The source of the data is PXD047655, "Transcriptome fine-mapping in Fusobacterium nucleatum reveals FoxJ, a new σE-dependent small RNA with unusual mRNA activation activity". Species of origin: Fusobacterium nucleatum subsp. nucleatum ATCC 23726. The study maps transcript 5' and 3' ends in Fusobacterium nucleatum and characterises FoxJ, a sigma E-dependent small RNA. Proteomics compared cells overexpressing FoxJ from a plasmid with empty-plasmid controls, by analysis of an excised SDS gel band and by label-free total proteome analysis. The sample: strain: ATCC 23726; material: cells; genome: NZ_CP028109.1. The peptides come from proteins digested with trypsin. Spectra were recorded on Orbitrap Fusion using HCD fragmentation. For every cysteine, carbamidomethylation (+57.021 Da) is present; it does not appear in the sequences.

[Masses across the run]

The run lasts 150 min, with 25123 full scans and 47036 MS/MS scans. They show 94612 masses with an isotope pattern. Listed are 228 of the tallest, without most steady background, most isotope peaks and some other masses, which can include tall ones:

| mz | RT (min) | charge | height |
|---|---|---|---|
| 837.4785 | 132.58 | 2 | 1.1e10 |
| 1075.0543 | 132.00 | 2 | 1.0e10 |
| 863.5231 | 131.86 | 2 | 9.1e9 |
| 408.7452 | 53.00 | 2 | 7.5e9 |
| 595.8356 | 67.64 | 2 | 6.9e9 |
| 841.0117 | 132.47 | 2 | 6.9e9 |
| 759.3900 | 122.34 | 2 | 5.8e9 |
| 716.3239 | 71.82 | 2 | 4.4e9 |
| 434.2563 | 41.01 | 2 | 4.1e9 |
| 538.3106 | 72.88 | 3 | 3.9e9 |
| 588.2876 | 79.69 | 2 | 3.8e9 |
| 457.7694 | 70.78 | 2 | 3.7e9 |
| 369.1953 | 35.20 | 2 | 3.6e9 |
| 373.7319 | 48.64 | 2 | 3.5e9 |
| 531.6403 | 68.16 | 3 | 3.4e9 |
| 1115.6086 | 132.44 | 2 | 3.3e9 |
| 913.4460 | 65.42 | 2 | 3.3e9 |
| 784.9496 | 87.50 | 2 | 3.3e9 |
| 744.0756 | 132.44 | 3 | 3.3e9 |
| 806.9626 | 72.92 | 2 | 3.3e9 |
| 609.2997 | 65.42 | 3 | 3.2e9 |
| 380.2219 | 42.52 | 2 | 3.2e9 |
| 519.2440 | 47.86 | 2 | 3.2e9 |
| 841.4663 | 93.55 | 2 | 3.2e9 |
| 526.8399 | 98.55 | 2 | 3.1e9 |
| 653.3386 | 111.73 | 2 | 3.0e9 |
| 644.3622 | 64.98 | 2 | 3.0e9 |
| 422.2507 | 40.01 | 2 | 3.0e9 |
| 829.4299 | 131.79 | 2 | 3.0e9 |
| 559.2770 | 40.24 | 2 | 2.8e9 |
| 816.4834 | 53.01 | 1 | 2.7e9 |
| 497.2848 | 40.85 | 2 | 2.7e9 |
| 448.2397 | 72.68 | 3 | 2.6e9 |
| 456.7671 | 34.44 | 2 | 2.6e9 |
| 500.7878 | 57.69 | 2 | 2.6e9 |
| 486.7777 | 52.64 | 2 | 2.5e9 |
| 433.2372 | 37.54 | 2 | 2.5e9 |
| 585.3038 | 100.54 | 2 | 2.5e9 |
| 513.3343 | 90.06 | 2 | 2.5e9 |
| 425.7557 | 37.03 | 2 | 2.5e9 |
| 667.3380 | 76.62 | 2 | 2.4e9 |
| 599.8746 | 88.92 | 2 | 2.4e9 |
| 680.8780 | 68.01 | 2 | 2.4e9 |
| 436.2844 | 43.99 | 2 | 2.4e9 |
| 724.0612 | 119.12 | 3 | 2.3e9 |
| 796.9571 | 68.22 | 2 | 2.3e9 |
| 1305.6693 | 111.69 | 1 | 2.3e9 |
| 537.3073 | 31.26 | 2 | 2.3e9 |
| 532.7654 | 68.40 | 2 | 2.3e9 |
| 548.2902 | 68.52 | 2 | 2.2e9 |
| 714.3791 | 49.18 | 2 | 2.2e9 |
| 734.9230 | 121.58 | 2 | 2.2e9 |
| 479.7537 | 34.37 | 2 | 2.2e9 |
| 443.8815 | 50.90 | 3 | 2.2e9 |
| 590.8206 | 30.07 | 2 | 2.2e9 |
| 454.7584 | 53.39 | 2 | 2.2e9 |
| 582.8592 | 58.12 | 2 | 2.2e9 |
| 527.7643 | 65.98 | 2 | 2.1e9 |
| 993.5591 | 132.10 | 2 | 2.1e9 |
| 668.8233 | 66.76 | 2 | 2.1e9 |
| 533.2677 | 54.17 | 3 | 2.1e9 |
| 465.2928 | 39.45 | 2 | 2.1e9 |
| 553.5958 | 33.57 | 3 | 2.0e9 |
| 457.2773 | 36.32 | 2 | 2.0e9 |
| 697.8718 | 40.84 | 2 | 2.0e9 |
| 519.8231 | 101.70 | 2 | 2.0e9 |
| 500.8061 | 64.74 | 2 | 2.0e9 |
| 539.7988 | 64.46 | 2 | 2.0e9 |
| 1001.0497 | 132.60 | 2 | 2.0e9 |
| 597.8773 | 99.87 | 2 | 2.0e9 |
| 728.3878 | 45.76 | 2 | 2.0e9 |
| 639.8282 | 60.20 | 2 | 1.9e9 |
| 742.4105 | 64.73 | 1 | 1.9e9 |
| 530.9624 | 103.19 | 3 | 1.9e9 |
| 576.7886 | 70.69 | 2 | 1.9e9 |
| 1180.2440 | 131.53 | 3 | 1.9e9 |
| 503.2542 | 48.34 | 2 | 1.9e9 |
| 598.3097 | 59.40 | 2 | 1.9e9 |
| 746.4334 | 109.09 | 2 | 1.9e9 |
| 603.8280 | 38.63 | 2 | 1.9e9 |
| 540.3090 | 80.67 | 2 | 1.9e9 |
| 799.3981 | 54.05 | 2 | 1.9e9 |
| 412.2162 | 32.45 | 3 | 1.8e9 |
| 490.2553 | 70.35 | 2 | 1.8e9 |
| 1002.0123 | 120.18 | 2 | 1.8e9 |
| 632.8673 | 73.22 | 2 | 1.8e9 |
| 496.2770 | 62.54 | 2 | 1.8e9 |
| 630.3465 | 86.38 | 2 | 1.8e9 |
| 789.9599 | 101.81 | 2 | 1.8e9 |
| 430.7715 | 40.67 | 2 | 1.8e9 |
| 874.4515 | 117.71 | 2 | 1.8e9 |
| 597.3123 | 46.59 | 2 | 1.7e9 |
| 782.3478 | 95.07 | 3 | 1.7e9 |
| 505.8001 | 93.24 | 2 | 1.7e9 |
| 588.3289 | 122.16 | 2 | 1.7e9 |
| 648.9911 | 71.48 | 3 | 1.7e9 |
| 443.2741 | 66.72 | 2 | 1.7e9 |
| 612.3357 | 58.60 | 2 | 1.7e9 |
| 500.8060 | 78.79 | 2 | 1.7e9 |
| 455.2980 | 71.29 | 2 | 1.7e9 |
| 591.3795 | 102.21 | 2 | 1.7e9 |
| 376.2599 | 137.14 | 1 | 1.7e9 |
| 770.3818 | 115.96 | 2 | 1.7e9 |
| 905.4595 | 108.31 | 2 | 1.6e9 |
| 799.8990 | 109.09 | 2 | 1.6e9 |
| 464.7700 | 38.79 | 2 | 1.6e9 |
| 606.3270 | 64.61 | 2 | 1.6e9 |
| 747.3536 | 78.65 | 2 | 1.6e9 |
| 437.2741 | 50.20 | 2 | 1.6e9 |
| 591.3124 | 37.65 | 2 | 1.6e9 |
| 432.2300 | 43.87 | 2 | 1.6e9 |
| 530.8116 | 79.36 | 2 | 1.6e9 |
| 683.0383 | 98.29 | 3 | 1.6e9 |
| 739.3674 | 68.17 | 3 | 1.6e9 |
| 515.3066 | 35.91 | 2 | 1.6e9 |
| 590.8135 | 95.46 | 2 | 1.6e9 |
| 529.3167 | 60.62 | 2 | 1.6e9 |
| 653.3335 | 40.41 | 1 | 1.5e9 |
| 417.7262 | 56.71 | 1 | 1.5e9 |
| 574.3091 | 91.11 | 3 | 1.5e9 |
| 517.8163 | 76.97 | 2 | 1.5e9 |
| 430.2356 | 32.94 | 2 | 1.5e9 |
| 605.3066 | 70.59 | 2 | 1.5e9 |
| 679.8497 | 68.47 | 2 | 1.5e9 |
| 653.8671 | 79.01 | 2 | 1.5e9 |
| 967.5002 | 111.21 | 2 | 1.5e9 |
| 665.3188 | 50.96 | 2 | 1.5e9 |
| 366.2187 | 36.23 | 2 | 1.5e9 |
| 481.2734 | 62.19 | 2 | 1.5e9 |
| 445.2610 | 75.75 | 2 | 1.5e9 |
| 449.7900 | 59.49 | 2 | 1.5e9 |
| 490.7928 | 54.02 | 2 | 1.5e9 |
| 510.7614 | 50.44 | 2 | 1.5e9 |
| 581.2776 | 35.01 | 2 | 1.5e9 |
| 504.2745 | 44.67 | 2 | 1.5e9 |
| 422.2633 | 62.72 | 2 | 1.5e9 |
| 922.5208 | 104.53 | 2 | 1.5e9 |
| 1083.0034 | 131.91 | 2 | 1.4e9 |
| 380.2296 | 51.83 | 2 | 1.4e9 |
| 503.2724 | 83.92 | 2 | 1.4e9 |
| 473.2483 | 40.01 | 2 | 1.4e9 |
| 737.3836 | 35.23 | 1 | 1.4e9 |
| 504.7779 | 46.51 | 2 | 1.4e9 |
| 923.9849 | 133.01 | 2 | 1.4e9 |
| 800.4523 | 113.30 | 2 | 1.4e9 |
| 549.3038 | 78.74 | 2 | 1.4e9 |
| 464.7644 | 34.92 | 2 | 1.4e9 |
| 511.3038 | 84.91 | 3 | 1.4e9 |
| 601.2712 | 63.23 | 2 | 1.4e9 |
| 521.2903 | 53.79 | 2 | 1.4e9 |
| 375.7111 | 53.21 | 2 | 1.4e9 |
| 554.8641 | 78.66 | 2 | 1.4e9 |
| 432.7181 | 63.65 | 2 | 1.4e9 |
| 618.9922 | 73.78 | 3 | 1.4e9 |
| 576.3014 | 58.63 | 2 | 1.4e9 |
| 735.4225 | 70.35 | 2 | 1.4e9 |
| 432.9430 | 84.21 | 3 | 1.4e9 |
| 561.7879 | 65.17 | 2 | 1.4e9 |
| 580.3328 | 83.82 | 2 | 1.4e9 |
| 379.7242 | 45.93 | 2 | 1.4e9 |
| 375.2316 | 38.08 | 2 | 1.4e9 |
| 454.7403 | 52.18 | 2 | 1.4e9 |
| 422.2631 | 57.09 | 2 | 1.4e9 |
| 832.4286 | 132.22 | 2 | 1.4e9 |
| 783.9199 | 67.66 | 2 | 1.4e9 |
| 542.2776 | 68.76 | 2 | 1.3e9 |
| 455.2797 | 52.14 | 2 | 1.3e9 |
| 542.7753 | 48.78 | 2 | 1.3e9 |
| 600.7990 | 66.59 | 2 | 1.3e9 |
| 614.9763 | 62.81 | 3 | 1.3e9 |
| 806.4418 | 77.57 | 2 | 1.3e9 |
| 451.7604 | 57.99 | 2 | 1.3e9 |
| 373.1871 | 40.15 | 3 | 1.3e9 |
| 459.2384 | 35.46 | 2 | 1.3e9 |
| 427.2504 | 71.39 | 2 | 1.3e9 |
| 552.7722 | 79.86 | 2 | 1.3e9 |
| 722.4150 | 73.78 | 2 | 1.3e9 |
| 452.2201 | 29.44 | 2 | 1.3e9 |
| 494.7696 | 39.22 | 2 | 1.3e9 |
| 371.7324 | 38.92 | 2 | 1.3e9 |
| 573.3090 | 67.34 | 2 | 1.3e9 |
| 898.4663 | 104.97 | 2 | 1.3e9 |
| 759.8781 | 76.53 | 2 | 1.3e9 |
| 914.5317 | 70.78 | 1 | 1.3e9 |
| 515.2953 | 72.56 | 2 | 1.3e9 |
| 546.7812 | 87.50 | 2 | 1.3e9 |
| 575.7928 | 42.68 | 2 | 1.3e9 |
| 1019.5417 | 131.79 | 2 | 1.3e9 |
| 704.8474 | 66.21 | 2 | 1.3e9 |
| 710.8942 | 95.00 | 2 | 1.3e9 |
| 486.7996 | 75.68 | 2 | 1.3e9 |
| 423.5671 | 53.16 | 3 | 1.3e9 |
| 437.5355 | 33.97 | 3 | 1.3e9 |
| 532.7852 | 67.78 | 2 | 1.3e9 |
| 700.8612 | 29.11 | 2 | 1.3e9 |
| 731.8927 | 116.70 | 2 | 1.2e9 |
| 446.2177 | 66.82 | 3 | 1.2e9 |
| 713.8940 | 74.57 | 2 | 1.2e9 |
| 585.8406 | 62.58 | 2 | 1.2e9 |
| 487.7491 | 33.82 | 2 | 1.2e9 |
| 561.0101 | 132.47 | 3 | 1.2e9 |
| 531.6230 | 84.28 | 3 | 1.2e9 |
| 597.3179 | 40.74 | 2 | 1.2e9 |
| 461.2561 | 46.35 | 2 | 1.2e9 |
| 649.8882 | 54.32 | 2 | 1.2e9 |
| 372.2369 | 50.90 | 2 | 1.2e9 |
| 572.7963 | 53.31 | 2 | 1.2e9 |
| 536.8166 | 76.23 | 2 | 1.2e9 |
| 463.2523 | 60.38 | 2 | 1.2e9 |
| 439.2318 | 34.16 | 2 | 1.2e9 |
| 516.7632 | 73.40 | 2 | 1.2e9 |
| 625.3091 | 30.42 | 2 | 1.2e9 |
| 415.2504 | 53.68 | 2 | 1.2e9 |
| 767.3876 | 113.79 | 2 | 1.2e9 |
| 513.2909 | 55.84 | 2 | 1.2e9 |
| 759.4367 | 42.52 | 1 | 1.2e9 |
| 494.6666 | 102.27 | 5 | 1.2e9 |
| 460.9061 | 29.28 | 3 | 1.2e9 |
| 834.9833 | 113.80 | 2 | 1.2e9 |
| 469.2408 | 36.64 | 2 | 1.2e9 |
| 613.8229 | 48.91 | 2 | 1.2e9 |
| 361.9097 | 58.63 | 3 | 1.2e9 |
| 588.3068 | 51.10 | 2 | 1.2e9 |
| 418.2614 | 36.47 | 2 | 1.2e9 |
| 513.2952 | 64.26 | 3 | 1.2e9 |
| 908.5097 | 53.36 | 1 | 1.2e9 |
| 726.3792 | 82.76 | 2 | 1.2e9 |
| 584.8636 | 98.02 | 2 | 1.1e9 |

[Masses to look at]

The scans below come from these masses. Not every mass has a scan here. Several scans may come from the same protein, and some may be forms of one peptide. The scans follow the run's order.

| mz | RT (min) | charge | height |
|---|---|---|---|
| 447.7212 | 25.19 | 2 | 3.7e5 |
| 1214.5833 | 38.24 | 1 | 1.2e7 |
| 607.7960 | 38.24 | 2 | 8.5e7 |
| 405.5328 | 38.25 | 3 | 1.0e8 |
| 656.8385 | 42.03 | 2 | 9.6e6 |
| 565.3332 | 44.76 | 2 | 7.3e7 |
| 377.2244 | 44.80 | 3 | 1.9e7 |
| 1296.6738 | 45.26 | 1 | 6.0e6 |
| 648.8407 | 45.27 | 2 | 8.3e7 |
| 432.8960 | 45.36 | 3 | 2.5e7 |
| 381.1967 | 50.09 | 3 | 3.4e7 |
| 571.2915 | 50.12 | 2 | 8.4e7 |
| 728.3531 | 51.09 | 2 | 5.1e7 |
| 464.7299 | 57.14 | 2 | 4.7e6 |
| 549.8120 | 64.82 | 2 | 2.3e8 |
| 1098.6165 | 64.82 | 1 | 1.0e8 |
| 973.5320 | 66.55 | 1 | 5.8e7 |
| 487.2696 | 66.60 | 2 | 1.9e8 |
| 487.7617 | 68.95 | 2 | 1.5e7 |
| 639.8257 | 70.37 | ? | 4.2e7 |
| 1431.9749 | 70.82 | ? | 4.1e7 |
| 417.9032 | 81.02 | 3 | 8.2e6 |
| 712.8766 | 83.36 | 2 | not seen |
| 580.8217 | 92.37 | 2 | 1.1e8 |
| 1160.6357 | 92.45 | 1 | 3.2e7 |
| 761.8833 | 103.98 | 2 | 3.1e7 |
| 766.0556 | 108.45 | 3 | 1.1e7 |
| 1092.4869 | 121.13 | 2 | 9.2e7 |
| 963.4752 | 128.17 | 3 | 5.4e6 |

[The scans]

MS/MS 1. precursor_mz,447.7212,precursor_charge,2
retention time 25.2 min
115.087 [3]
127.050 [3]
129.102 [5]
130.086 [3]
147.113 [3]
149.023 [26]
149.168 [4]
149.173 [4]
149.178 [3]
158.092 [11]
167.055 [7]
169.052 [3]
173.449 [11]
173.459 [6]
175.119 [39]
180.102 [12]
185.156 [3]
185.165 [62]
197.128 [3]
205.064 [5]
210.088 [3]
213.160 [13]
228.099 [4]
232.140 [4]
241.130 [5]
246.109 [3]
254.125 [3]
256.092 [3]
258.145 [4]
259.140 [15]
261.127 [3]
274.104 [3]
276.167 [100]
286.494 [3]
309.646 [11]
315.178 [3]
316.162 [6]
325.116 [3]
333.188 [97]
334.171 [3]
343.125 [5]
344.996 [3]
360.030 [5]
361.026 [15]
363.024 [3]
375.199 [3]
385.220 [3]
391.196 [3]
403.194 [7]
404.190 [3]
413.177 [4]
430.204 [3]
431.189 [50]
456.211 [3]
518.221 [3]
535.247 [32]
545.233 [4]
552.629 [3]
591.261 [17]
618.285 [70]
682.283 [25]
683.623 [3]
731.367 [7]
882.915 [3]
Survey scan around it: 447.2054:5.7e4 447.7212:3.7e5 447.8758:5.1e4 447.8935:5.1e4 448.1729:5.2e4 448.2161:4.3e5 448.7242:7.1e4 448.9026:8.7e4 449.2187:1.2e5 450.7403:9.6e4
Putative peptide: VIM(ox)GSDTR
Assignment confidence: 0.99
From: Phosphoglucosamine mutase (glmM, Q8R6A7)
Annotation:
* 175.119 = y1
* 276.167 = y2
* 391.196 = y3
* 535.247 = y5
* 682.283 = y6
* 213.160 = b2
* 158.092 = y1-17
* 259.140 = y2-17
* 518.221 = y5-17
* 618.285 = y6-64
* 731.367 = y7-64
* 185.165 = a2

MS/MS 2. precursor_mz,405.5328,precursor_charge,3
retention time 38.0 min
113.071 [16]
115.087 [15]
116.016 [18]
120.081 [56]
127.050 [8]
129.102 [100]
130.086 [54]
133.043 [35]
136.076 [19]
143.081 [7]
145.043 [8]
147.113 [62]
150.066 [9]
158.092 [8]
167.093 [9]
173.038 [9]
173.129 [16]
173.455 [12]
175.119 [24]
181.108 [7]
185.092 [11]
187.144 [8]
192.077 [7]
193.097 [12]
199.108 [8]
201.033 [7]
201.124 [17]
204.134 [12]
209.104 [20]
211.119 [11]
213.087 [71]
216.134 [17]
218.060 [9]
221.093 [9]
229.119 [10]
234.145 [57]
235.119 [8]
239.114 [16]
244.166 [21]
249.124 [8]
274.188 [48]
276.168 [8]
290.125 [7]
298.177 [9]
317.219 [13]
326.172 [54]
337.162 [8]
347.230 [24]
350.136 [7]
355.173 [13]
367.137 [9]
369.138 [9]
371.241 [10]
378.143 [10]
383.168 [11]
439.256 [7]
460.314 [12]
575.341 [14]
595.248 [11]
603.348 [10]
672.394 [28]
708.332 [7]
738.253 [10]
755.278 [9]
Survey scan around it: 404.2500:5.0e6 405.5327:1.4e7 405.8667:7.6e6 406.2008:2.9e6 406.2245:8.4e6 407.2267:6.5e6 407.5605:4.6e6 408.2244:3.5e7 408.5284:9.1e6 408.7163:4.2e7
Putative peptide: CGSTHPDILSK
Assignment confidence: 0.99
From: Phosphoglucosamine mutase (glmM, Q8R6A7)
Annotation:
* 147.113 = y1
* 234.145 = y2
* 347.230 = y3
* 460.314 = y4
* 575.341 = y5
* 672.394 = y6
* 218.060 = b2
* 755.278 = b7
* 378.143 = b7(2+)
* 129.102 = y1-18
* 130.086 = y1-17
* 216.134 = y2-18
* 369.138 = b7-18(2+)
* 133.043 = a1
* 326.172 = internal-PDI
* 383.168 = internal-GSTH
* 439.256 = internal-PDIL

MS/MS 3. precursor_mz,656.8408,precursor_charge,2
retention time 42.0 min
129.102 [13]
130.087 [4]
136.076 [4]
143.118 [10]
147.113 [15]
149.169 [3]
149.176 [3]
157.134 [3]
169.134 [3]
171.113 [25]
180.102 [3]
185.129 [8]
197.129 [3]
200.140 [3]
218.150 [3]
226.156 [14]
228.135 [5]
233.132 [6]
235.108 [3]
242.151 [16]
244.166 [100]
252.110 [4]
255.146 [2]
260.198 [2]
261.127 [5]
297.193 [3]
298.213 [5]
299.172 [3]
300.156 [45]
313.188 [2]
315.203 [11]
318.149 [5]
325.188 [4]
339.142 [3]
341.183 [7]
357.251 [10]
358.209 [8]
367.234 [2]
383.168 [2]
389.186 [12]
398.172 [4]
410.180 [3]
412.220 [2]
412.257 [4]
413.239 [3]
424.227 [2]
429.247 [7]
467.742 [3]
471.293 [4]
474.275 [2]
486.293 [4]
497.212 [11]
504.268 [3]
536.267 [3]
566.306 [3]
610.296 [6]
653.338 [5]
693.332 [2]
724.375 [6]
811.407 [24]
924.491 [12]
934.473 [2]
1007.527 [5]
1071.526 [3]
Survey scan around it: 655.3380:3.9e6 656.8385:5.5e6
Putative peptide: AGIM(ox)ISASHNPAK
Assignment confidence: 0.99
From: Phosphoglucosamine mutase (glmM, Q8R6A7)
Annotation:
* 147.113 = y1
* 218.150 = y2
* 315.203 = y3
* 429.247 = y4
* 566.306 = y5
* 653.338 = y6
* 724.375 = y7
* 811.407 = y8
* 924.491 = y9
* 1071.526 = y10
* 536.267 = y10(2+)
* 242.151 = b3
* 389.186 = b4
* 129.102 = y1-18
* 130.087 = y1-17
* 200.140 = y2-18
* 297.193 = y3-18
* 412.220 = y4-17
* 1007.527 = y10-64
* 504.268 = y10-64(2+)
* 325.188 = b4-64
* 934.473 = b10-64
* 318.149 = internal-GIM(ox)
* 339.142 = internal-SHN
* 383.168 = internal-SASH
* 410.180 = internal-ASHN

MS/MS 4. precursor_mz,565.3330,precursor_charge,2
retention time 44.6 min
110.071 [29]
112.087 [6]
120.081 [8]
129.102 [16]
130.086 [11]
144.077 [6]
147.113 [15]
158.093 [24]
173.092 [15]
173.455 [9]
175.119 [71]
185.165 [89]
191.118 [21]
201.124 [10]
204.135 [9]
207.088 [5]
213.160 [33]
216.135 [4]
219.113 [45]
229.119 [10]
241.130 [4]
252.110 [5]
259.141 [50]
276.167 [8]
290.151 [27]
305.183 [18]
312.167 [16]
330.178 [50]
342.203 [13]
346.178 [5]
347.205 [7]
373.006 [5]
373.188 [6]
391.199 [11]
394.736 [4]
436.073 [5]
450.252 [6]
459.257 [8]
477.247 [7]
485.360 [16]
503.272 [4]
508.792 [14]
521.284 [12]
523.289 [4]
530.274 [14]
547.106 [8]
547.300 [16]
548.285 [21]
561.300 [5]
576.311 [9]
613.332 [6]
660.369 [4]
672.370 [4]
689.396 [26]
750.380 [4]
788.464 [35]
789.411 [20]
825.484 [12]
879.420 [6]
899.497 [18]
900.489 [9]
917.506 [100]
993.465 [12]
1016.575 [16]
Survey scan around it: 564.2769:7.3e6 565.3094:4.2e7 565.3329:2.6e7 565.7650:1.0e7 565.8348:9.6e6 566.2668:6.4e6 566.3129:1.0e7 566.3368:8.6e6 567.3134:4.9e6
Putative peptide: LVEVIRDTGK
Assignment confidence: 0.99
From: Phosphoglucosamine mutase (glmM, Q8R6A7)
Annotation:
* 147.113 = y1
* 204.135 = y2
* 305.183 = y3
* 576.311 = y5
* 689.396 = y6
* 788.464 = y7
* 394.736 = y7(2+)
* 917.506 = y8
* 459.257 = y8(2+)
* 1016.575 = y9
* 508.792 = y9(2+)
* 213.160 = b2
* 342.203 = b3
* 825.484 = b7
* 129.102 = y1-18
* 130.086 = y1-17
* 672.370 = y6-17
* 899.497 = y8-18
* 450.252 = y8-18(2+)
* 185.165 = a2
* 201.124 = internal-VE-28
* 229.119 = internal-VE
* 112.087 = Imm-R-17

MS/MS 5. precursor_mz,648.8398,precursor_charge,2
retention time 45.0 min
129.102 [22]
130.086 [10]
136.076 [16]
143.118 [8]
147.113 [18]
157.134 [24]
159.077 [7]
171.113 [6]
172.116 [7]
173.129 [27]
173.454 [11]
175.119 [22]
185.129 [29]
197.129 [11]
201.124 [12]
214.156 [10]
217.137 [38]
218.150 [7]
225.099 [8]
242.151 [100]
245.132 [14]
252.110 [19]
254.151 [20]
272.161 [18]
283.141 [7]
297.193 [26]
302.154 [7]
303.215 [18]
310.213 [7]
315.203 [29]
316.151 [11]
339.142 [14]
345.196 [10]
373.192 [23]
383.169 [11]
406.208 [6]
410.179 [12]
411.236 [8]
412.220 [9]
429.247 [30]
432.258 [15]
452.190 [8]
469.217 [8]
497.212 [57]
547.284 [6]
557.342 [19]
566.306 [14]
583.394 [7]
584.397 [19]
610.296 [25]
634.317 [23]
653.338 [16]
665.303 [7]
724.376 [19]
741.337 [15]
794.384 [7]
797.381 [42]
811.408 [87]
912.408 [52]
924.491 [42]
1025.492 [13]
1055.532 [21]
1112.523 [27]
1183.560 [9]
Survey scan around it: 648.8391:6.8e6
Compared with scan 3, this peptide measures about 16.00 Da lighter. The peaks in common include that scan's y2, y3, y4, y5, y6, y7, y8 and y9. Shifted by that mass: that scan's b4 to 373.192, y10 to 1055.532.
Putative peptide: AGIMISASHNPAK
Assignment confidence: 0.99
From: Phosphoglucosamine mutase (glmM, Q8R6A7)
Annotation:
* 147.113 = y1
* 218.150 = y2
* 315.203 = y3
* 429.247 = y4
* 566.306 = y5
* 653.338 = y6
* 724.376 = y7
* 811.408 = y8
* 406.208 = y8(2+)
* 924.491 = y9
* 1055.532 = y10
* 242.151 = b3
* 373.192 = b4
* 129.102 = y1-18
* 130.086 = y1-17
* 201.124 = y2-17
* 297.193 = y3-18
* 411.236 = y4-18
* 412.220 = y4-17
* 794.384 = y8-17
* 214.156 = a3
* 345.196 = a4
* 254.151 = internal-ISA-18
* 272.161 = internal-ISA
* 283.141 = internal-NPA
* 302.154 = internal-GIM
* 339.142 = internal-SHN
* 383.169 = internal-SASH
* 410.179 = internal-ASHN

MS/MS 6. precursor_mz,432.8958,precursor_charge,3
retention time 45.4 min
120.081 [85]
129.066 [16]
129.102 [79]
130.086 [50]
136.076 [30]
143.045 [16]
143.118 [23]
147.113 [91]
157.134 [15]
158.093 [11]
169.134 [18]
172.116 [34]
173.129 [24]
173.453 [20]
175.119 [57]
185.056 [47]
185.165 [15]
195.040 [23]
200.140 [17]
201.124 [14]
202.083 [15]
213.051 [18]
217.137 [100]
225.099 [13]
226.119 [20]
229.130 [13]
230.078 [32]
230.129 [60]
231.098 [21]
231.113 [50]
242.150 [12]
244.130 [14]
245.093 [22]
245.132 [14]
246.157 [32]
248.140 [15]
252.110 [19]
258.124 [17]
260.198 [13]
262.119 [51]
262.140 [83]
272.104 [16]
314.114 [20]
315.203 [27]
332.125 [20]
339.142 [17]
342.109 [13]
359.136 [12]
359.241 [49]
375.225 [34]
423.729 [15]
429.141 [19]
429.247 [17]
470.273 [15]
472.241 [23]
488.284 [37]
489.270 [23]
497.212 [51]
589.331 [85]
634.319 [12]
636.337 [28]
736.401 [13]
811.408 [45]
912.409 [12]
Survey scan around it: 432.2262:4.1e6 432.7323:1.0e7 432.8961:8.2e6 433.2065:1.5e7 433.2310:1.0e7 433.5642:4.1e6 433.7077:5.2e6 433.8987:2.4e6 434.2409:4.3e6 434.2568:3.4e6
The same neutral mass as scan 5, at another charge and at about the same time. The peaks in common include scan 5's b3, y1, y3, y4 and y8.
Putative peptide: AGIMISASHNPAK
Assignment confidence: 0.90
From: Phosphoglucosamine mutase (glmM, Q8R6A7)
Annotation:
* 147.113 = y1
* 315.203 = y3
* 429.247 = y4
* 811.408 = y8
* 129.066 = b2
* 242.150 = b3
* 129.102 = y1-18
* 130.086 = y1-17
* 200.140 = y2-18
* 201.124 = y2-17

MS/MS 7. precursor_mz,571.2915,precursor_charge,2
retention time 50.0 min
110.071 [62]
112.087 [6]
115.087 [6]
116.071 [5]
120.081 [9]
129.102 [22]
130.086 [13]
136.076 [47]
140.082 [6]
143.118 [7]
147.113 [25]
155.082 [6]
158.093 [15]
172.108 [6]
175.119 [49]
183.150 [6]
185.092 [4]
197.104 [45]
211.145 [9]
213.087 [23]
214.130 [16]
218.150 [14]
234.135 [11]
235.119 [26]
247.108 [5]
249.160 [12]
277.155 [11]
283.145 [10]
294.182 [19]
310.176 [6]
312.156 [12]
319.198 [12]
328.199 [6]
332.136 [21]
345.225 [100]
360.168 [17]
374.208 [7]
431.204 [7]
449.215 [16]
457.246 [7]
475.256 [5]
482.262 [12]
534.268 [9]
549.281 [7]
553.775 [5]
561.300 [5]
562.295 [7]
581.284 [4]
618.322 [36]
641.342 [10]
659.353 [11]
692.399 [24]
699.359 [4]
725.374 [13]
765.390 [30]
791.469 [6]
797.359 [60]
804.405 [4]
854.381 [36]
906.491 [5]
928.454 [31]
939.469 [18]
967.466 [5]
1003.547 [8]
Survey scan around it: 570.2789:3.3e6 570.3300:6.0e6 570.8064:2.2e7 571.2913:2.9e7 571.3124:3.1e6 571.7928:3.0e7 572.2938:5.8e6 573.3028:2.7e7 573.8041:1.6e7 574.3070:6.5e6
Putative peptide: GRYFGTDGIR
Assignment confidence: 0.99
From: Phosphoglucosamine mutase (glmM, Q8R6A7)
Annotation:
* 175.119 = y1
* 345.225 = y3
* 561.300 = y5
* 618.322 = y6
* 765.390 = y7
* 928.454 = y8
* 214.130 = b2
* 581.284 = b5
* 797.359 = b7
* 854.381 = b8
* 967.466 = b9
* 158.093 = y1-17
* 328.199 = y3-17
* 534.268 = y9-17(2+)
* 197.104 = b2-17
* 360.168 = b3-17
* 939.469 = a9
* 112.087 = Imm-R-17
* 120.081 = Imm-F
* 136.076 = Imm-Y
Likely also present: HPDVPIYTAK, 2+, precursor 570.81. Ions: y1 147.113, y2 218.150, b2 235.119, y3 319.198, b4 449.215, y4 482.262, b6 659.353, y6 692.399, y7 791.469, y8 906.491, y9 1003.547

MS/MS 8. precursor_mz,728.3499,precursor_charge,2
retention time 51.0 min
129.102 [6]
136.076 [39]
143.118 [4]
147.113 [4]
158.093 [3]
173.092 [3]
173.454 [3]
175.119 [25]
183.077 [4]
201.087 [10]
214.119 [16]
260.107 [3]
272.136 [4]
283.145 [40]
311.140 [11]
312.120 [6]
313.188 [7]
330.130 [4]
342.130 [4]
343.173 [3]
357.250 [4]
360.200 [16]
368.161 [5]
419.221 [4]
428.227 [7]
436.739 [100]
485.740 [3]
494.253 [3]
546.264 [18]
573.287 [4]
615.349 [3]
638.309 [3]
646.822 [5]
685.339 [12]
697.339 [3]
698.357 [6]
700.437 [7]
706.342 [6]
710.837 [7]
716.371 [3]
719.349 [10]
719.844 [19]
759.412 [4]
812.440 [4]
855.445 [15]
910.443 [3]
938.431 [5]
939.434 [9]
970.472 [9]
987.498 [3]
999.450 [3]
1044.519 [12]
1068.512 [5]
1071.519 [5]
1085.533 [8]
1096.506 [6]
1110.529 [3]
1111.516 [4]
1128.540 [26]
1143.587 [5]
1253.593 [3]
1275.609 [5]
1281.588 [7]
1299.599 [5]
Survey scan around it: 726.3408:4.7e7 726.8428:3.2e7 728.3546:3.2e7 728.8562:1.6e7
Putative peptide: YFGTDGIRGEANR
Assignment confidence: 0.99
From: Phosphoglucosamine mutase (glmM, Q8R6A7)
Annotation:
* 175.119 = y1
* 360.200 = y3
* 546.264 = y5
* 436.739 = y8(2+)
* 987.498 = y9
* 494.253 = y9(2+)
* 573.287 = y11(2+)
* 646.822 = y12(2+)
* 311.140 = b2
* 368.161 = b3
* 910.443 = b8
* 1096.506 = b10
* 1281.588 = b12
* 158.093 = y1-17
* 272.136 = y2-17
* 343.173 = y3-17
* 685.339 = y6-17
* 855.445 = y8-17
* 428.227 = y8-17(2+)
* 970.472 = y9-17
* 485.740 = y9-17(2+)
* 1071.519 = y10-17
* 1128.540 = y11-17
* 1275.609 = y12-17
* 638.309 = y12-17(2+)
* 283.145 = a2
* 1068.512 = a10
* 1253.593 = a12
* 719.349 = precursor-18(2+)
* 719.844 = precursor-17(2+)
* 173.092 = internal-EA-28
* 183.077 = internal-EA-18
* 201.087 = internal-EA
* 136.076 = Imm-Y

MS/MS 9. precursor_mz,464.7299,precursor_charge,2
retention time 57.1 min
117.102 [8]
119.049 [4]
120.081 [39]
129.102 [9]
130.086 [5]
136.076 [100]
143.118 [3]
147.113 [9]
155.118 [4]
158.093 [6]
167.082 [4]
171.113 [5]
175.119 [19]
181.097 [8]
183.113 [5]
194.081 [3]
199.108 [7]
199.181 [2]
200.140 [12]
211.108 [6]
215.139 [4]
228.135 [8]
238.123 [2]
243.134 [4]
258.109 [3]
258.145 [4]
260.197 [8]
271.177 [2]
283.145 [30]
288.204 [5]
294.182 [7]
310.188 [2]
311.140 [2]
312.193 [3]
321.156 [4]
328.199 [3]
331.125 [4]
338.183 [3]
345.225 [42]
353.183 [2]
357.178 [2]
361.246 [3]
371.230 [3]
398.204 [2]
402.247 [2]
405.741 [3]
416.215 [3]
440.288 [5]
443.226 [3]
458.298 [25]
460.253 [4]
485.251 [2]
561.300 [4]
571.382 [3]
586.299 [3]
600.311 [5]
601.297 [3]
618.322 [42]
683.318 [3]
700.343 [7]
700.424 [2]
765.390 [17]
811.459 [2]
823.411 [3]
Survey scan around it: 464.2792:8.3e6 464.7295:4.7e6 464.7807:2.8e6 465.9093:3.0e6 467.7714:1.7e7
Against scan 7, the neutral mass is about 213.12 Da lighter. Recurring here: scan 7's y1, y3, y5, y6 and y7.
Putative peptide: YFGTDGIR
Assignment confidence: 0.99
From: Phosphoglucosamine mutase (glmM, Q8R6A7)
Annotation:
* 175.119 = y1
* 288.204 = y2
* 345.225 = y3
* 460.253 = y4
* 561.300 = y5
* 618.322 = y6
* 765.390 = y7
* 311.140 = b2
* 158.093 = y1-17
* 271.177 = y2-17
* 328.199 = y3-17
* 443.226 = y4-17
* 600.311 = y6-18
* 601.297 = y6-17
* 283.145 = a2
* 143.118 = internal-GI-28
* 171.113 = internal-GI
* 331.125 = internal-GTDG
* 120.081 = Imm-F
* 136.076 = Imm-Y
Likely also present: VQEIPTIK, 2+, precursor 464.28. Ions: y1 147.113, b2 228.135, y2 260.197, b3 357.178, y3 361.246, y4 458.298, y5 571.382, y6 700.424

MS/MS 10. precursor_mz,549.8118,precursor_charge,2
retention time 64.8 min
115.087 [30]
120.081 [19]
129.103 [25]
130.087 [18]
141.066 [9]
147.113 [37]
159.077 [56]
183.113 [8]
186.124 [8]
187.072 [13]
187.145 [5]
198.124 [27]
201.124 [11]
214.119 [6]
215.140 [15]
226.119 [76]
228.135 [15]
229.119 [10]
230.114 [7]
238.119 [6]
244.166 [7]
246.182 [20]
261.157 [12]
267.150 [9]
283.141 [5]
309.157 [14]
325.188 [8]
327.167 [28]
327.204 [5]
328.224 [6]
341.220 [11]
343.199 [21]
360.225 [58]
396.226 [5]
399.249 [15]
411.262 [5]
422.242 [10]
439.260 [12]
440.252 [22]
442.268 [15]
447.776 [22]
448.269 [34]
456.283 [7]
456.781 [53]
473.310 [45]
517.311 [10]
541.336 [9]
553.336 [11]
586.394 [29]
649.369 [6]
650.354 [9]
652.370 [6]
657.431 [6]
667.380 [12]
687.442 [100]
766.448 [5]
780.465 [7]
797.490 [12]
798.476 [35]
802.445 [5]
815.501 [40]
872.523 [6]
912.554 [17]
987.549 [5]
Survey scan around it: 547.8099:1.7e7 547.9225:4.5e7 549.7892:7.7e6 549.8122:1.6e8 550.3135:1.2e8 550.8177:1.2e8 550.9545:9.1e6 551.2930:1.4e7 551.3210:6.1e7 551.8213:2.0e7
Putative peptide: DAPQTLINVK
Assignment confidence: 0.99
From: Phosphoglucosamine mutase (glmM, Q8R6A7)
Annotation:
* 147.113 = y1
* 246.182 = y2
* 360.225 = y3
* 473.310 = y4
* 586.394 = y5
* 687.442 = y6
* 815.501 = y7
* 912.554 = y8
* 456.781 = y8(2+)
* 187.072 = b2
* 129.103 = y1-18
* 130.087 = y1-17
* 343.199 = y3-17
* 456.283 = y4-17
* 797.490 = y7-18
* 798.476 = y7-17
* 399.249 = y7-18(2+)
* 447.776 = y8-18(2+)
* 448.269 = y8-17(2+)
* 159.077 = a2
* 186.124 = internal-NV-28
* 187.145 = internal-TL-28
* 198.124 = internal-PQ-28
* 214.119 = internal-NV
* 215.140 = internal-TL
* 226.119 = internal-PQ
* 228.135 = internal-IN
* 230.114 = internal-QT
* 309.157 = internal-PQT-18
* 327.167 = internal-PQT
* 327.204 = internal-INV
* 328.224 = internal-TLI
* 341.220 = internal-LIN
* 440.252 = internal-PQTL
* 442.268 = internal-TLIN
* 553.336 = internal-PQTLI
* 667.380 = internal-PQTLIN

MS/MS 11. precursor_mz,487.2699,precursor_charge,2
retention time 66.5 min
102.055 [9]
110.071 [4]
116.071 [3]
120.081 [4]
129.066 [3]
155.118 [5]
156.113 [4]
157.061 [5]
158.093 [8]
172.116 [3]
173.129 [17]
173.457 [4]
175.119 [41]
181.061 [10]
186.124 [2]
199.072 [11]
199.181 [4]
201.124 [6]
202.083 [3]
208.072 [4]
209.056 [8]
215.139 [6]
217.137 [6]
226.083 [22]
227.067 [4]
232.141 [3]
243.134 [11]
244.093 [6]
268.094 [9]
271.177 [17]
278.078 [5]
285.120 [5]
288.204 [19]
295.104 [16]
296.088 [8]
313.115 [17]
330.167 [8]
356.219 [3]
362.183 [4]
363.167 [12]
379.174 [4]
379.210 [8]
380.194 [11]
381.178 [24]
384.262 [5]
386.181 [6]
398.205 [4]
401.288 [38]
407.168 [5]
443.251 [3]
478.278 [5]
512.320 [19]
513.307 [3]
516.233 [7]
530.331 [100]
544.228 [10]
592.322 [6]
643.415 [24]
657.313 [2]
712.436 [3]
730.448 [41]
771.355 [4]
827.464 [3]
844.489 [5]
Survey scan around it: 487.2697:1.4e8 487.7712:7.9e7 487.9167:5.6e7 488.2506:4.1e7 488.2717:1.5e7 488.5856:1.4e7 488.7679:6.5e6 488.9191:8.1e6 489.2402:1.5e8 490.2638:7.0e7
Putative peptide: ENSIELLR
Assignment confidence: 0.99
From: Phosphoglucosamine mutase (glmM, Q8R6A7)
Annotation:
* 175.119 = y1
* 288.204 = y2
* 401.288 = y3
* 530.331 = y4
* 643.415 = y5
* 730.448 = y6
* 844.489 = y7
* 244.093 = b2
* 158.093 = y1-17
* 271.177 = y2-17
* 384.262 = y3-17
* 512.320 = y4-18
* 513.307 = y4-17
* 712.436 = y6-18
* 827.464 = y7-17
* 226.083 = b2-18
* 227.067 = b2-17
* 313.115 = b3-18
* 102.055 = a1
* 173.129 = internal-SI-28
* 201.124 = internal-SI
* 202.083 = internal-NS
* 215.139 = internal-IE-28
* 243.134 = internal-IE
* 330.167 = internal-SIE
* 356.219 = internal-IEL
* 443.251 = internal-SIEL

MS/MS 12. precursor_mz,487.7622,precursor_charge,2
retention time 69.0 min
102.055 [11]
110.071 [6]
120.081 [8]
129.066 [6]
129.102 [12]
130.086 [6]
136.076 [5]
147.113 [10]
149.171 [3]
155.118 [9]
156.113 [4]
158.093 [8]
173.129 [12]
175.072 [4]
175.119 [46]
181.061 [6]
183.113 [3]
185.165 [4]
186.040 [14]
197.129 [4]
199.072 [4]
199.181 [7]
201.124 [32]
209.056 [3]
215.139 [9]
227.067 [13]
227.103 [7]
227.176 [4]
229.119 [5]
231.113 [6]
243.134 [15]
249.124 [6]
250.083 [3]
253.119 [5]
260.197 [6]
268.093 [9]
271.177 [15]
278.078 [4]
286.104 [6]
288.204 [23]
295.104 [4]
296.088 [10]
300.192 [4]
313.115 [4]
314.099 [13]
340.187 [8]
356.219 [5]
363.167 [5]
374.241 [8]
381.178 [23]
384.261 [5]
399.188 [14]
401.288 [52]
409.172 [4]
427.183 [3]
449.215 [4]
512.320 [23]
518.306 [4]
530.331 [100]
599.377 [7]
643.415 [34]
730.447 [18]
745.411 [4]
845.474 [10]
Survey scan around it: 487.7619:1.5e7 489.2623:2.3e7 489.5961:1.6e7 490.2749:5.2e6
Against scan 11, the neutral mass is about 0.98 Da heavier. Recurring here: scan 11's y1, y2, y3, y4, y5 and y6. Shifted by that mass: scan 11's y7 to 845.474.
Putative peptide: EN(deam)SIELLR
Assignment confidence: 0.99
From: Phosphoglucosamine mutase (glmM, Q8R6A7)
Annotation:
* 175.119 = y1
* 288.204 = y2
* 401.288 = y3
* 530.331 = y4
* 643.415 = y5
* 730.447 = y6
* 845.474 = y7
* 158.093 = y1-17
* 271.177 = y2-17
* 384.261 = y3-17
* 512.320 = y4-18
* 227.067 = b2-18
* 314.099 = b3-18
* 427.183 = b4-18
* 102.055 = a1
* 173.129 = internal-SI-28
* 183.113 = internal-SI-18
* 199.181 = internal-LL-28
* 201.124 = internal-SI
* 215.139 = internal-IE-28
* 227.176 = internal-LL
* 243.134 = internal-IE
* 356.219 = internal-IEL

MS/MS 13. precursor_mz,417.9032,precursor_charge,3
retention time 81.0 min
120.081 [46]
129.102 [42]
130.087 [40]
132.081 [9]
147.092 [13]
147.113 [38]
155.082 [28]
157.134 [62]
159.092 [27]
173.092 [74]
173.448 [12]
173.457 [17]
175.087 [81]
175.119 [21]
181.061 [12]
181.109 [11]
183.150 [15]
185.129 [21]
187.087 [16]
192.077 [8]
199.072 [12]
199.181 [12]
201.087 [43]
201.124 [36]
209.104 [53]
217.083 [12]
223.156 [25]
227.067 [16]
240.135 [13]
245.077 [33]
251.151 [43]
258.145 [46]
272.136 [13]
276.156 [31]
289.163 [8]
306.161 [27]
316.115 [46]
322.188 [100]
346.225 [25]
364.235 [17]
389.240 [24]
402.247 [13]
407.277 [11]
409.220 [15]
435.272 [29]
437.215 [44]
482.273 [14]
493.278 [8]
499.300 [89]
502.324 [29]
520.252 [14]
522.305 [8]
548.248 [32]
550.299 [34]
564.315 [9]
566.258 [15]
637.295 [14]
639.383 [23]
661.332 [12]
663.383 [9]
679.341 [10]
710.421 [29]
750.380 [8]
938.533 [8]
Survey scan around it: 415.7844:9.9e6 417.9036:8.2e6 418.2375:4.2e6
Putative peptide: LAEDIAHLIEK
Assignment confidence: 0.99
From: Phosphoglucosamine mutase (glmM, Q8R6A7)
Annotation:
* 147.113 = y1
* 276.156 = y2
* 389.240 = y3
* 502.324 = y4
* 639.383 = y5
* 710.421 = y6
* 938.533 = y8
* 185.129 = b2
* 750.380 = b7
* 129.102 = y1-18
* 130.087 = y1-17
* 258.145 = y2-18
* 157.134 = a2
* 316.115 = internal-AED
* 322.188 = internal-IAH
* 364.235 = internal-HLI
* 435.272 = internal-IAHL
* 437.215 = internal-DIAH
* 493.278 = internal-HLIE

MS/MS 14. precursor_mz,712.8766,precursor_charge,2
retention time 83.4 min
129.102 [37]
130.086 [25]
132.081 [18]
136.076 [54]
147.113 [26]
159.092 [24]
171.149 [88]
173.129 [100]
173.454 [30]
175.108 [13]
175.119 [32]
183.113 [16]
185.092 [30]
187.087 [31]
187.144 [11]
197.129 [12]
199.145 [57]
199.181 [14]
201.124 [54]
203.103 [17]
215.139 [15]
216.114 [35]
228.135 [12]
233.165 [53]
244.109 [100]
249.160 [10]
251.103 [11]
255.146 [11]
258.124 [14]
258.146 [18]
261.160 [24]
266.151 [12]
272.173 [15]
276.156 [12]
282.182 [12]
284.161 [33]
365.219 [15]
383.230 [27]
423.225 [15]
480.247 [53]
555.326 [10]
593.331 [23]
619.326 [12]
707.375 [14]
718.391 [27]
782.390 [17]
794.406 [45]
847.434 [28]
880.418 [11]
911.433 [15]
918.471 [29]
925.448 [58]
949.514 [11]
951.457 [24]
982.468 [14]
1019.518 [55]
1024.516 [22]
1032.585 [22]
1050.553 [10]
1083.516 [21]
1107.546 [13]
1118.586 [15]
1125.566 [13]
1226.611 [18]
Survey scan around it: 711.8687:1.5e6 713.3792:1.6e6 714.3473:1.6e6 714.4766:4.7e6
Putative peptide: VVTTVMSNIGFEK
Assignment confidence: 0.99
From: Phosphoglucosamine mutase (glmM, Q8R6A7)
Annotation:
* 147.113 = y1
* 276.156 = y2
* 423.225 = y3
* 480.247 = y4
* 593.331 = y5
* 707.375 = y6
* 794.406 = y7
* 925.448 = y8
* 1024.516 = y9
* 1125.566 = y10
* 1226.611 = y11
* 199.145 = b2
* 129.102 = y1-18
* 130.086 = y1-17
* 258.146 = y2-18
* 1107.546 = y10-18
* 282.182 = b3-18
* 383.230 = b4-18
* 171.149 = a2

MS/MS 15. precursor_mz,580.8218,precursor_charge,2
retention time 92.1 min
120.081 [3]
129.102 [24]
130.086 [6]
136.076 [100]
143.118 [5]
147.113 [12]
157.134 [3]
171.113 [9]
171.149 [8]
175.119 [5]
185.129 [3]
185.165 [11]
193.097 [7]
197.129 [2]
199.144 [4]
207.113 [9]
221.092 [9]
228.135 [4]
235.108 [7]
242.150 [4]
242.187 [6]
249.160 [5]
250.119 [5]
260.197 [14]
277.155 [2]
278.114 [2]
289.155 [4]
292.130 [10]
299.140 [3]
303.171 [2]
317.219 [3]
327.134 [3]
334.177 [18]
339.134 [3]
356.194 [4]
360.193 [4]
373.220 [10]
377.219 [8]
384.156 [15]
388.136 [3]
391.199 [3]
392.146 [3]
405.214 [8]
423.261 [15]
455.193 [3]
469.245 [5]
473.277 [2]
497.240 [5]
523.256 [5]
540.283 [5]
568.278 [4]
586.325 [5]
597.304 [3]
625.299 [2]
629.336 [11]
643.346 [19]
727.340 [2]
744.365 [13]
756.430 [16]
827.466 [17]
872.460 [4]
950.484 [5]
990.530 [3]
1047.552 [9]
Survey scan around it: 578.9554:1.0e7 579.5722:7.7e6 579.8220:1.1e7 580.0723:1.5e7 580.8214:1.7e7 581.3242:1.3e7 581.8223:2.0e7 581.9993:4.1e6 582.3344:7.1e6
Putative peptide: LGYALGYYLK
Assignment confidence: 0.99
From: Phosphoglucosamine mutase (glmM, Q8R6A7)
Annotation:
* 147.113 = y1
* 260.197 = y2
* 423.261 = y3
* 586.325 = y4
* 643.346 = y5
* 756.430 = y6
* 827.466 = y7
* 990.530 = y8
* 1047.552 = y9
* 171.113 = b2
* 334.177 = b3
* 405.214 = b4
* 129.102 = y1-18
* 130.086 = y1-17
* 242.187 = y2-18
* 143.118 = a2
* 377.219 = a4
* 157.134 = internal-AL-28
* 185.129 = internal-AL
* 193.097 = internal-GY-28
* 207.113 = internal-YA-28
* 221.092 = internal-GY
* 235.108 = internal-YA
* 242.150 = internal-ALG
* 249.160 = internal-YL-28
* 277.155 = internal-YL
* 292.130 = internal-GYA
* 299.140 = internal-YY-28
* 327.134 = internal-YY
* 384.156 = internal-GYY
* 497.240 = internal-LGYY
* 136.076 = Imm-Y

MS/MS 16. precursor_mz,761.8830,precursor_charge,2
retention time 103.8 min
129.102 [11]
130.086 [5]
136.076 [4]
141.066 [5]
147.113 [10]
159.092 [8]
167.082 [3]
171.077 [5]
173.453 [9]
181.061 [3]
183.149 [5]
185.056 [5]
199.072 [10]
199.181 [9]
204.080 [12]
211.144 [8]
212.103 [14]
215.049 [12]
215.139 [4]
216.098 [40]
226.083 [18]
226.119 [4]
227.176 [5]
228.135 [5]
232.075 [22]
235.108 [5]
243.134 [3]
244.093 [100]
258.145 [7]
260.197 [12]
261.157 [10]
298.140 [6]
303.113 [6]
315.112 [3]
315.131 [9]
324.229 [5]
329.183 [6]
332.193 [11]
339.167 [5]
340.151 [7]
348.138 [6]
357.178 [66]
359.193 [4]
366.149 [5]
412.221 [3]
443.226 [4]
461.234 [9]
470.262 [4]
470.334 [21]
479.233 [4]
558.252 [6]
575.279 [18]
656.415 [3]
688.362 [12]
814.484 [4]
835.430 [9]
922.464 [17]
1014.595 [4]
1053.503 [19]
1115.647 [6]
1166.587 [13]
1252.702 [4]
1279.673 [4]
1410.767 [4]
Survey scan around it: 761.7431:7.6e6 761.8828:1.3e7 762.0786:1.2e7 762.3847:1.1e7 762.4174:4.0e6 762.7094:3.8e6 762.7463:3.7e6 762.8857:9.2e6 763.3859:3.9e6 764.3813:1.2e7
Putative peptide: NEIIMSFINEANK
Assignment confidence: 0.99
From: Phosphoglucosamine mutase (glmM, Q8R6A7)
Annotation:
* 147.113 = y1
* 261.157 = y2
* 332.193 = y3
* 461.234 = y4
* 575.279 = y5
* 688.362 = y6
* 835.430 = y7
* 922.464 = y8
* 1053.503 = y9
* 1166.587 = y10
* 1279.673 = y11
* 244.093 = b2
* 357.178 = b3
* 470.262 = b4
* 129.102 = y1-18
* 130.086 = y1-17
* 443.226 = y4-18
* 558.252 = y5-17
* 226.083 = b2-18
* 339.167 = b3-18
* 340.151 = b3-17
* 216.098 = a2
* 329.183 = a3
* 199.181 = internal-II-28
* 215.139 = internal-EI-28
* 227.176 = internal-II
* 228.135 = internal-IN
* 235.108 = internal-SF
* 243.134 = internal-EI
* 315.131 = internal-NEA
* 348.138 = internal-MSF-18
* 366.149 = internal-MSF
* 479.233 = internal-IMSF
Likely also present: ACATTGVIVSAHTSLGTWPILK, 3+, precursor 761.74. Ions: b2 232.075, y2 260.197, b3 303.113, y4 470.334, y5 656.415, y7 814.484, y9 1014.595, y10 1115.647, y11 1252.702, y13 1410.767

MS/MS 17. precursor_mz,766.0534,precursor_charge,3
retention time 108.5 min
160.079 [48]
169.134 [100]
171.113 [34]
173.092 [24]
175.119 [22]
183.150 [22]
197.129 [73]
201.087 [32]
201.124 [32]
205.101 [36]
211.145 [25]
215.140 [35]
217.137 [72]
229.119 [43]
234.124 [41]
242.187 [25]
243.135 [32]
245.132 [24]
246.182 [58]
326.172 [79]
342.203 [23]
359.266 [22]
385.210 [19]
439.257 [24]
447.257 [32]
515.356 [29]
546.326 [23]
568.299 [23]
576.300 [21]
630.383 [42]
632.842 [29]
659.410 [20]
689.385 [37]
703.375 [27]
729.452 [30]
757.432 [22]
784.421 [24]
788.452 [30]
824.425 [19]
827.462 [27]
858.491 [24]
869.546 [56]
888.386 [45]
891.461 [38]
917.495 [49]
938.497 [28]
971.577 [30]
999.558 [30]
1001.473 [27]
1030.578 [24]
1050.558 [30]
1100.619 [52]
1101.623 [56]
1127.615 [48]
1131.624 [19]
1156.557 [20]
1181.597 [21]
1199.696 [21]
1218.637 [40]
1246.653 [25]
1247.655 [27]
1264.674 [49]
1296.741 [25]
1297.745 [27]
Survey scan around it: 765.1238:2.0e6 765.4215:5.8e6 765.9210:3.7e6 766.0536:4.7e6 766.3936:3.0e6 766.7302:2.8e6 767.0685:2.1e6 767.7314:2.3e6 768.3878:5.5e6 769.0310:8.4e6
Putative peptide: NTWDKNEIIMSFINEANKK selected as M+1
Assignment confidence: 0.80
Not ruled out: something unlisted 0.20
From: Phosphoglucosamine mutase (glmM, Q8R6A7), if the peptide is right
Annotation:
* 703.375 = y6
* 1050.558 = y9
* 1181.597 = y10
* 888.386 = b7
* 1001.473 = b8

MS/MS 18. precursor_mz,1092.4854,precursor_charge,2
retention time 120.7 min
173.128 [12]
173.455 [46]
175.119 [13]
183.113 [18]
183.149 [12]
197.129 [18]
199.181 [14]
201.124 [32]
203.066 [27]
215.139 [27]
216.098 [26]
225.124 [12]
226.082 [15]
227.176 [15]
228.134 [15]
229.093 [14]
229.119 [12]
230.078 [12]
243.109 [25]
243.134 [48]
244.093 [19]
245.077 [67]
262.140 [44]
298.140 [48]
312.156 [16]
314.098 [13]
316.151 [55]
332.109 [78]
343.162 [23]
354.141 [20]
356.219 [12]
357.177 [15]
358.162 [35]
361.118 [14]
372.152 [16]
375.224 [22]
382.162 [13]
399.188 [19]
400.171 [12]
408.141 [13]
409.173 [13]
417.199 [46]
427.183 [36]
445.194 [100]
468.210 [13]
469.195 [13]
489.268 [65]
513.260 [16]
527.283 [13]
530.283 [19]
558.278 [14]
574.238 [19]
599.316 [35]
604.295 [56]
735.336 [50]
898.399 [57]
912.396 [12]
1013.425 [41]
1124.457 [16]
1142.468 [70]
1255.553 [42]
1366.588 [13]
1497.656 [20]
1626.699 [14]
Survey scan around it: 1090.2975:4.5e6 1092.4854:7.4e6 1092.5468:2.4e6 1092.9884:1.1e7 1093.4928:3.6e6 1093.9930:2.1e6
Putative peptide: LSDEIENQIEDYMDNLDK
Assignment confidence: 0.99
From: Phosphoglucosamine mutase (glmM, Q8R6A7)
Annotation:
* 262.140 = y2
* 375.224 = y3
* 489.268 = y4
* 604.295 = y5
* 735.336 = y6
* 898.399 = y7
* 1013.425 = y8
* 1142.468 = y9
* 1255.553 = y10
* 1497.656 = y12
* 1626.699 = y13
* 201.124 = b2
* 316.151 = b3
* 445.194 = b4
* 558.278 = b5
* 1124.457 = y9-18
* 1366.588 = y11-17
* 183.113 = b2-18
* 298.140 = b3-18
* 427.183 = b4-18
* 912.396 = b8-17
* 173.128 = a2
* 417.199 = a4
* 530.283 = a5
* 203.066 = internal-SD
* 215.139 = internal-EI-28
* 216.098 = internal-EN-28
* 225.124 = internal-EI-18
* 226.082 = internal-EN-18
* 228.134 = internal-NL
* 229.119 = internal-LD
* 230.078 = internal-DN
* 243.109 = internal-NQ
* 243.134 = internal-EI
* 244.093 = internal-EN
* 245.077 = internal-DE
* 314.098 = internal-SDE-18
* 332.109 = internal-SDE
* 343.162 = internal-DNL
* 354.141 = internal-ENQ-18
* 357.177 = internal-IEN
* 358.162 = internal-DEI
* 361.118 = internal-MDN
* 372.152 = internal-ENQ
* 408.141 = internal-EDY

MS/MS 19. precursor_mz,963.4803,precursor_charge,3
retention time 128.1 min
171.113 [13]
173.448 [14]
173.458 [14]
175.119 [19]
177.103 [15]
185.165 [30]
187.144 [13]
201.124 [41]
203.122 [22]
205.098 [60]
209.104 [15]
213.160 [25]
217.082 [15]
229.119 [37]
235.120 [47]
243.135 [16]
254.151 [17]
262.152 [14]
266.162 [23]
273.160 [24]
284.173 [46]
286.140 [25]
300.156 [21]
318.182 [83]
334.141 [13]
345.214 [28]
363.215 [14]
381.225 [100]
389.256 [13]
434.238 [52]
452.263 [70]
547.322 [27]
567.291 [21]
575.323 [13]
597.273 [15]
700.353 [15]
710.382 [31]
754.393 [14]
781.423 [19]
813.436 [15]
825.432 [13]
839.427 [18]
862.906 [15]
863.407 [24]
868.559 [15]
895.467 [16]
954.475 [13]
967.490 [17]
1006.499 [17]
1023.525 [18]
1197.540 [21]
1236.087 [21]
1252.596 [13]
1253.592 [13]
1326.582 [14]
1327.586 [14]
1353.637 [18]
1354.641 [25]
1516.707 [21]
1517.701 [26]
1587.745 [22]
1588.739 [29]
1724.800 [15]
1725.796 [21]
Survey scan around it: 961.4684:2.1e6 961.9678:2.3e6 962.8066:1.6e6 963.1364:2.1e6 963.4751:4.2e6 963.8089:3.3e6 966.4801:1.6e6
Putative peptide: no peptide assigned

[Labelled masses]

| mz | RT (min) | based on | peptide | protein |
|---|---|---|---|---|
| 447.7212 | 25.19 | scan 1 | VIM(ox)GSDTR | glmM |
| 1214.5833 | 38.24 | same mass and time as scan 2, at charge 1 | CGSTHPDILSK | glmM |
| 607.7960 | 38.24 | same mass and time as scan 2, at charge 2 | CGSTHPDILSK | glmM |
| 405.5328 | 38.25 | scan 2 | CGSTHPDILSK | glmM |
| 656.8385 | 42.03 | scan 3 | AGIM(ox)ISASHNPAK | glmM |
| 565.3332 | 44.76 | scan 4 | LVEVIRDTGK | glmM |
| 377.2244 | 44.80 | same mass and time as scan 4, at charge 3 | LVEVIRDTGK | glmM |
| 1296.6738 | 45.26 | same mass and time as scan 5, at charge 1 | AGIMISASHNPAK | glmM |
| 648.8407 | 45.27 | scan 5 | AGIMISASHNPAK | glmM |
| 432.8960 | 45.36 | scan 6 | AGIMISASHNPAK | glmM |
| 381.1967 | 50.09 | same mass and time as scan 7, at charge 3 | GRYFGTDGIR | glmM |
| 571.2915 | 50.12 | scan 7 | GRYFGTDGIR | glmM |
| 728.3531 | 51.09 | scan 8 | YFGTDGIRGEANR | glmM |
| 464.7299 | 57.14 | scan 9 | YFGTDGIR | glmM |
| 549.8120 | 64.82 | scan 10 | DAPQTLINVK | glmM |
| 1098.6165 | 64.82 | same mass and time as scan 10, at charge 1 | DAPQTLINVK | glmM |
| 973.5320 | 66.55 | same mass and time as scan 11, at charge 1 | ENSIELLR | glmM |
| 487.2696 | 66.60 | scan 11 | ENSIELLR | glmM |
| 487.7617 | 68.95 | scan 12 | EN(deam)SIELLR | glmM |
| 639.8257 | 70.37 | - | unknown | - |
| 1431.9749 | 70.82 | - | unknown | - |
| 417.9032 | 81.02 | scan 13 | LAEDIAHLIEK | glmM |
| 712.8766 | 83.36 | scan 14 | VVTTVMSNIGFEK | glmM |
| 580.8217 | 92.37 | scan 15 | LGYALGYYLK | glmM |
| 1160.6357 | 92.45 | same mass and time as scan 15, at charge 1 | LGYALGYYLK | glmM |
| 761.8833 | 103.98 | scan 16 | NEIIMSFINEANK | glmM |
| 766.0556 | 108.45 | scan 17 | NTWDKNEIIMSFINEANKK selected as M+1 (uncertain) | glmM, if the peptide is right |
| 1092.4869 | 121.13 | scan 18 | LSDEIENQIEDYMDNLDK | glmM |
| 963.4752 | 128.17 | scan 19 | unknown | - |

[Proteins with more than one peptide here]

- Scans 1, 2, 3, 4, 5, 6, 7, 8, 9, 10, 11, 12, 13, 14, 15, 16 and 18: 14 peptides of Phosphoglucosamine mutase (glmM, Q8R6A7). These scans cover residues 2-16, 26-35, 46-53, 96-108, 122-139, 220-230, 284-296, 300-307, 352-361, 372-381, 393-405 and 439-449 of its 452 residues. Scan 17 may belong here too.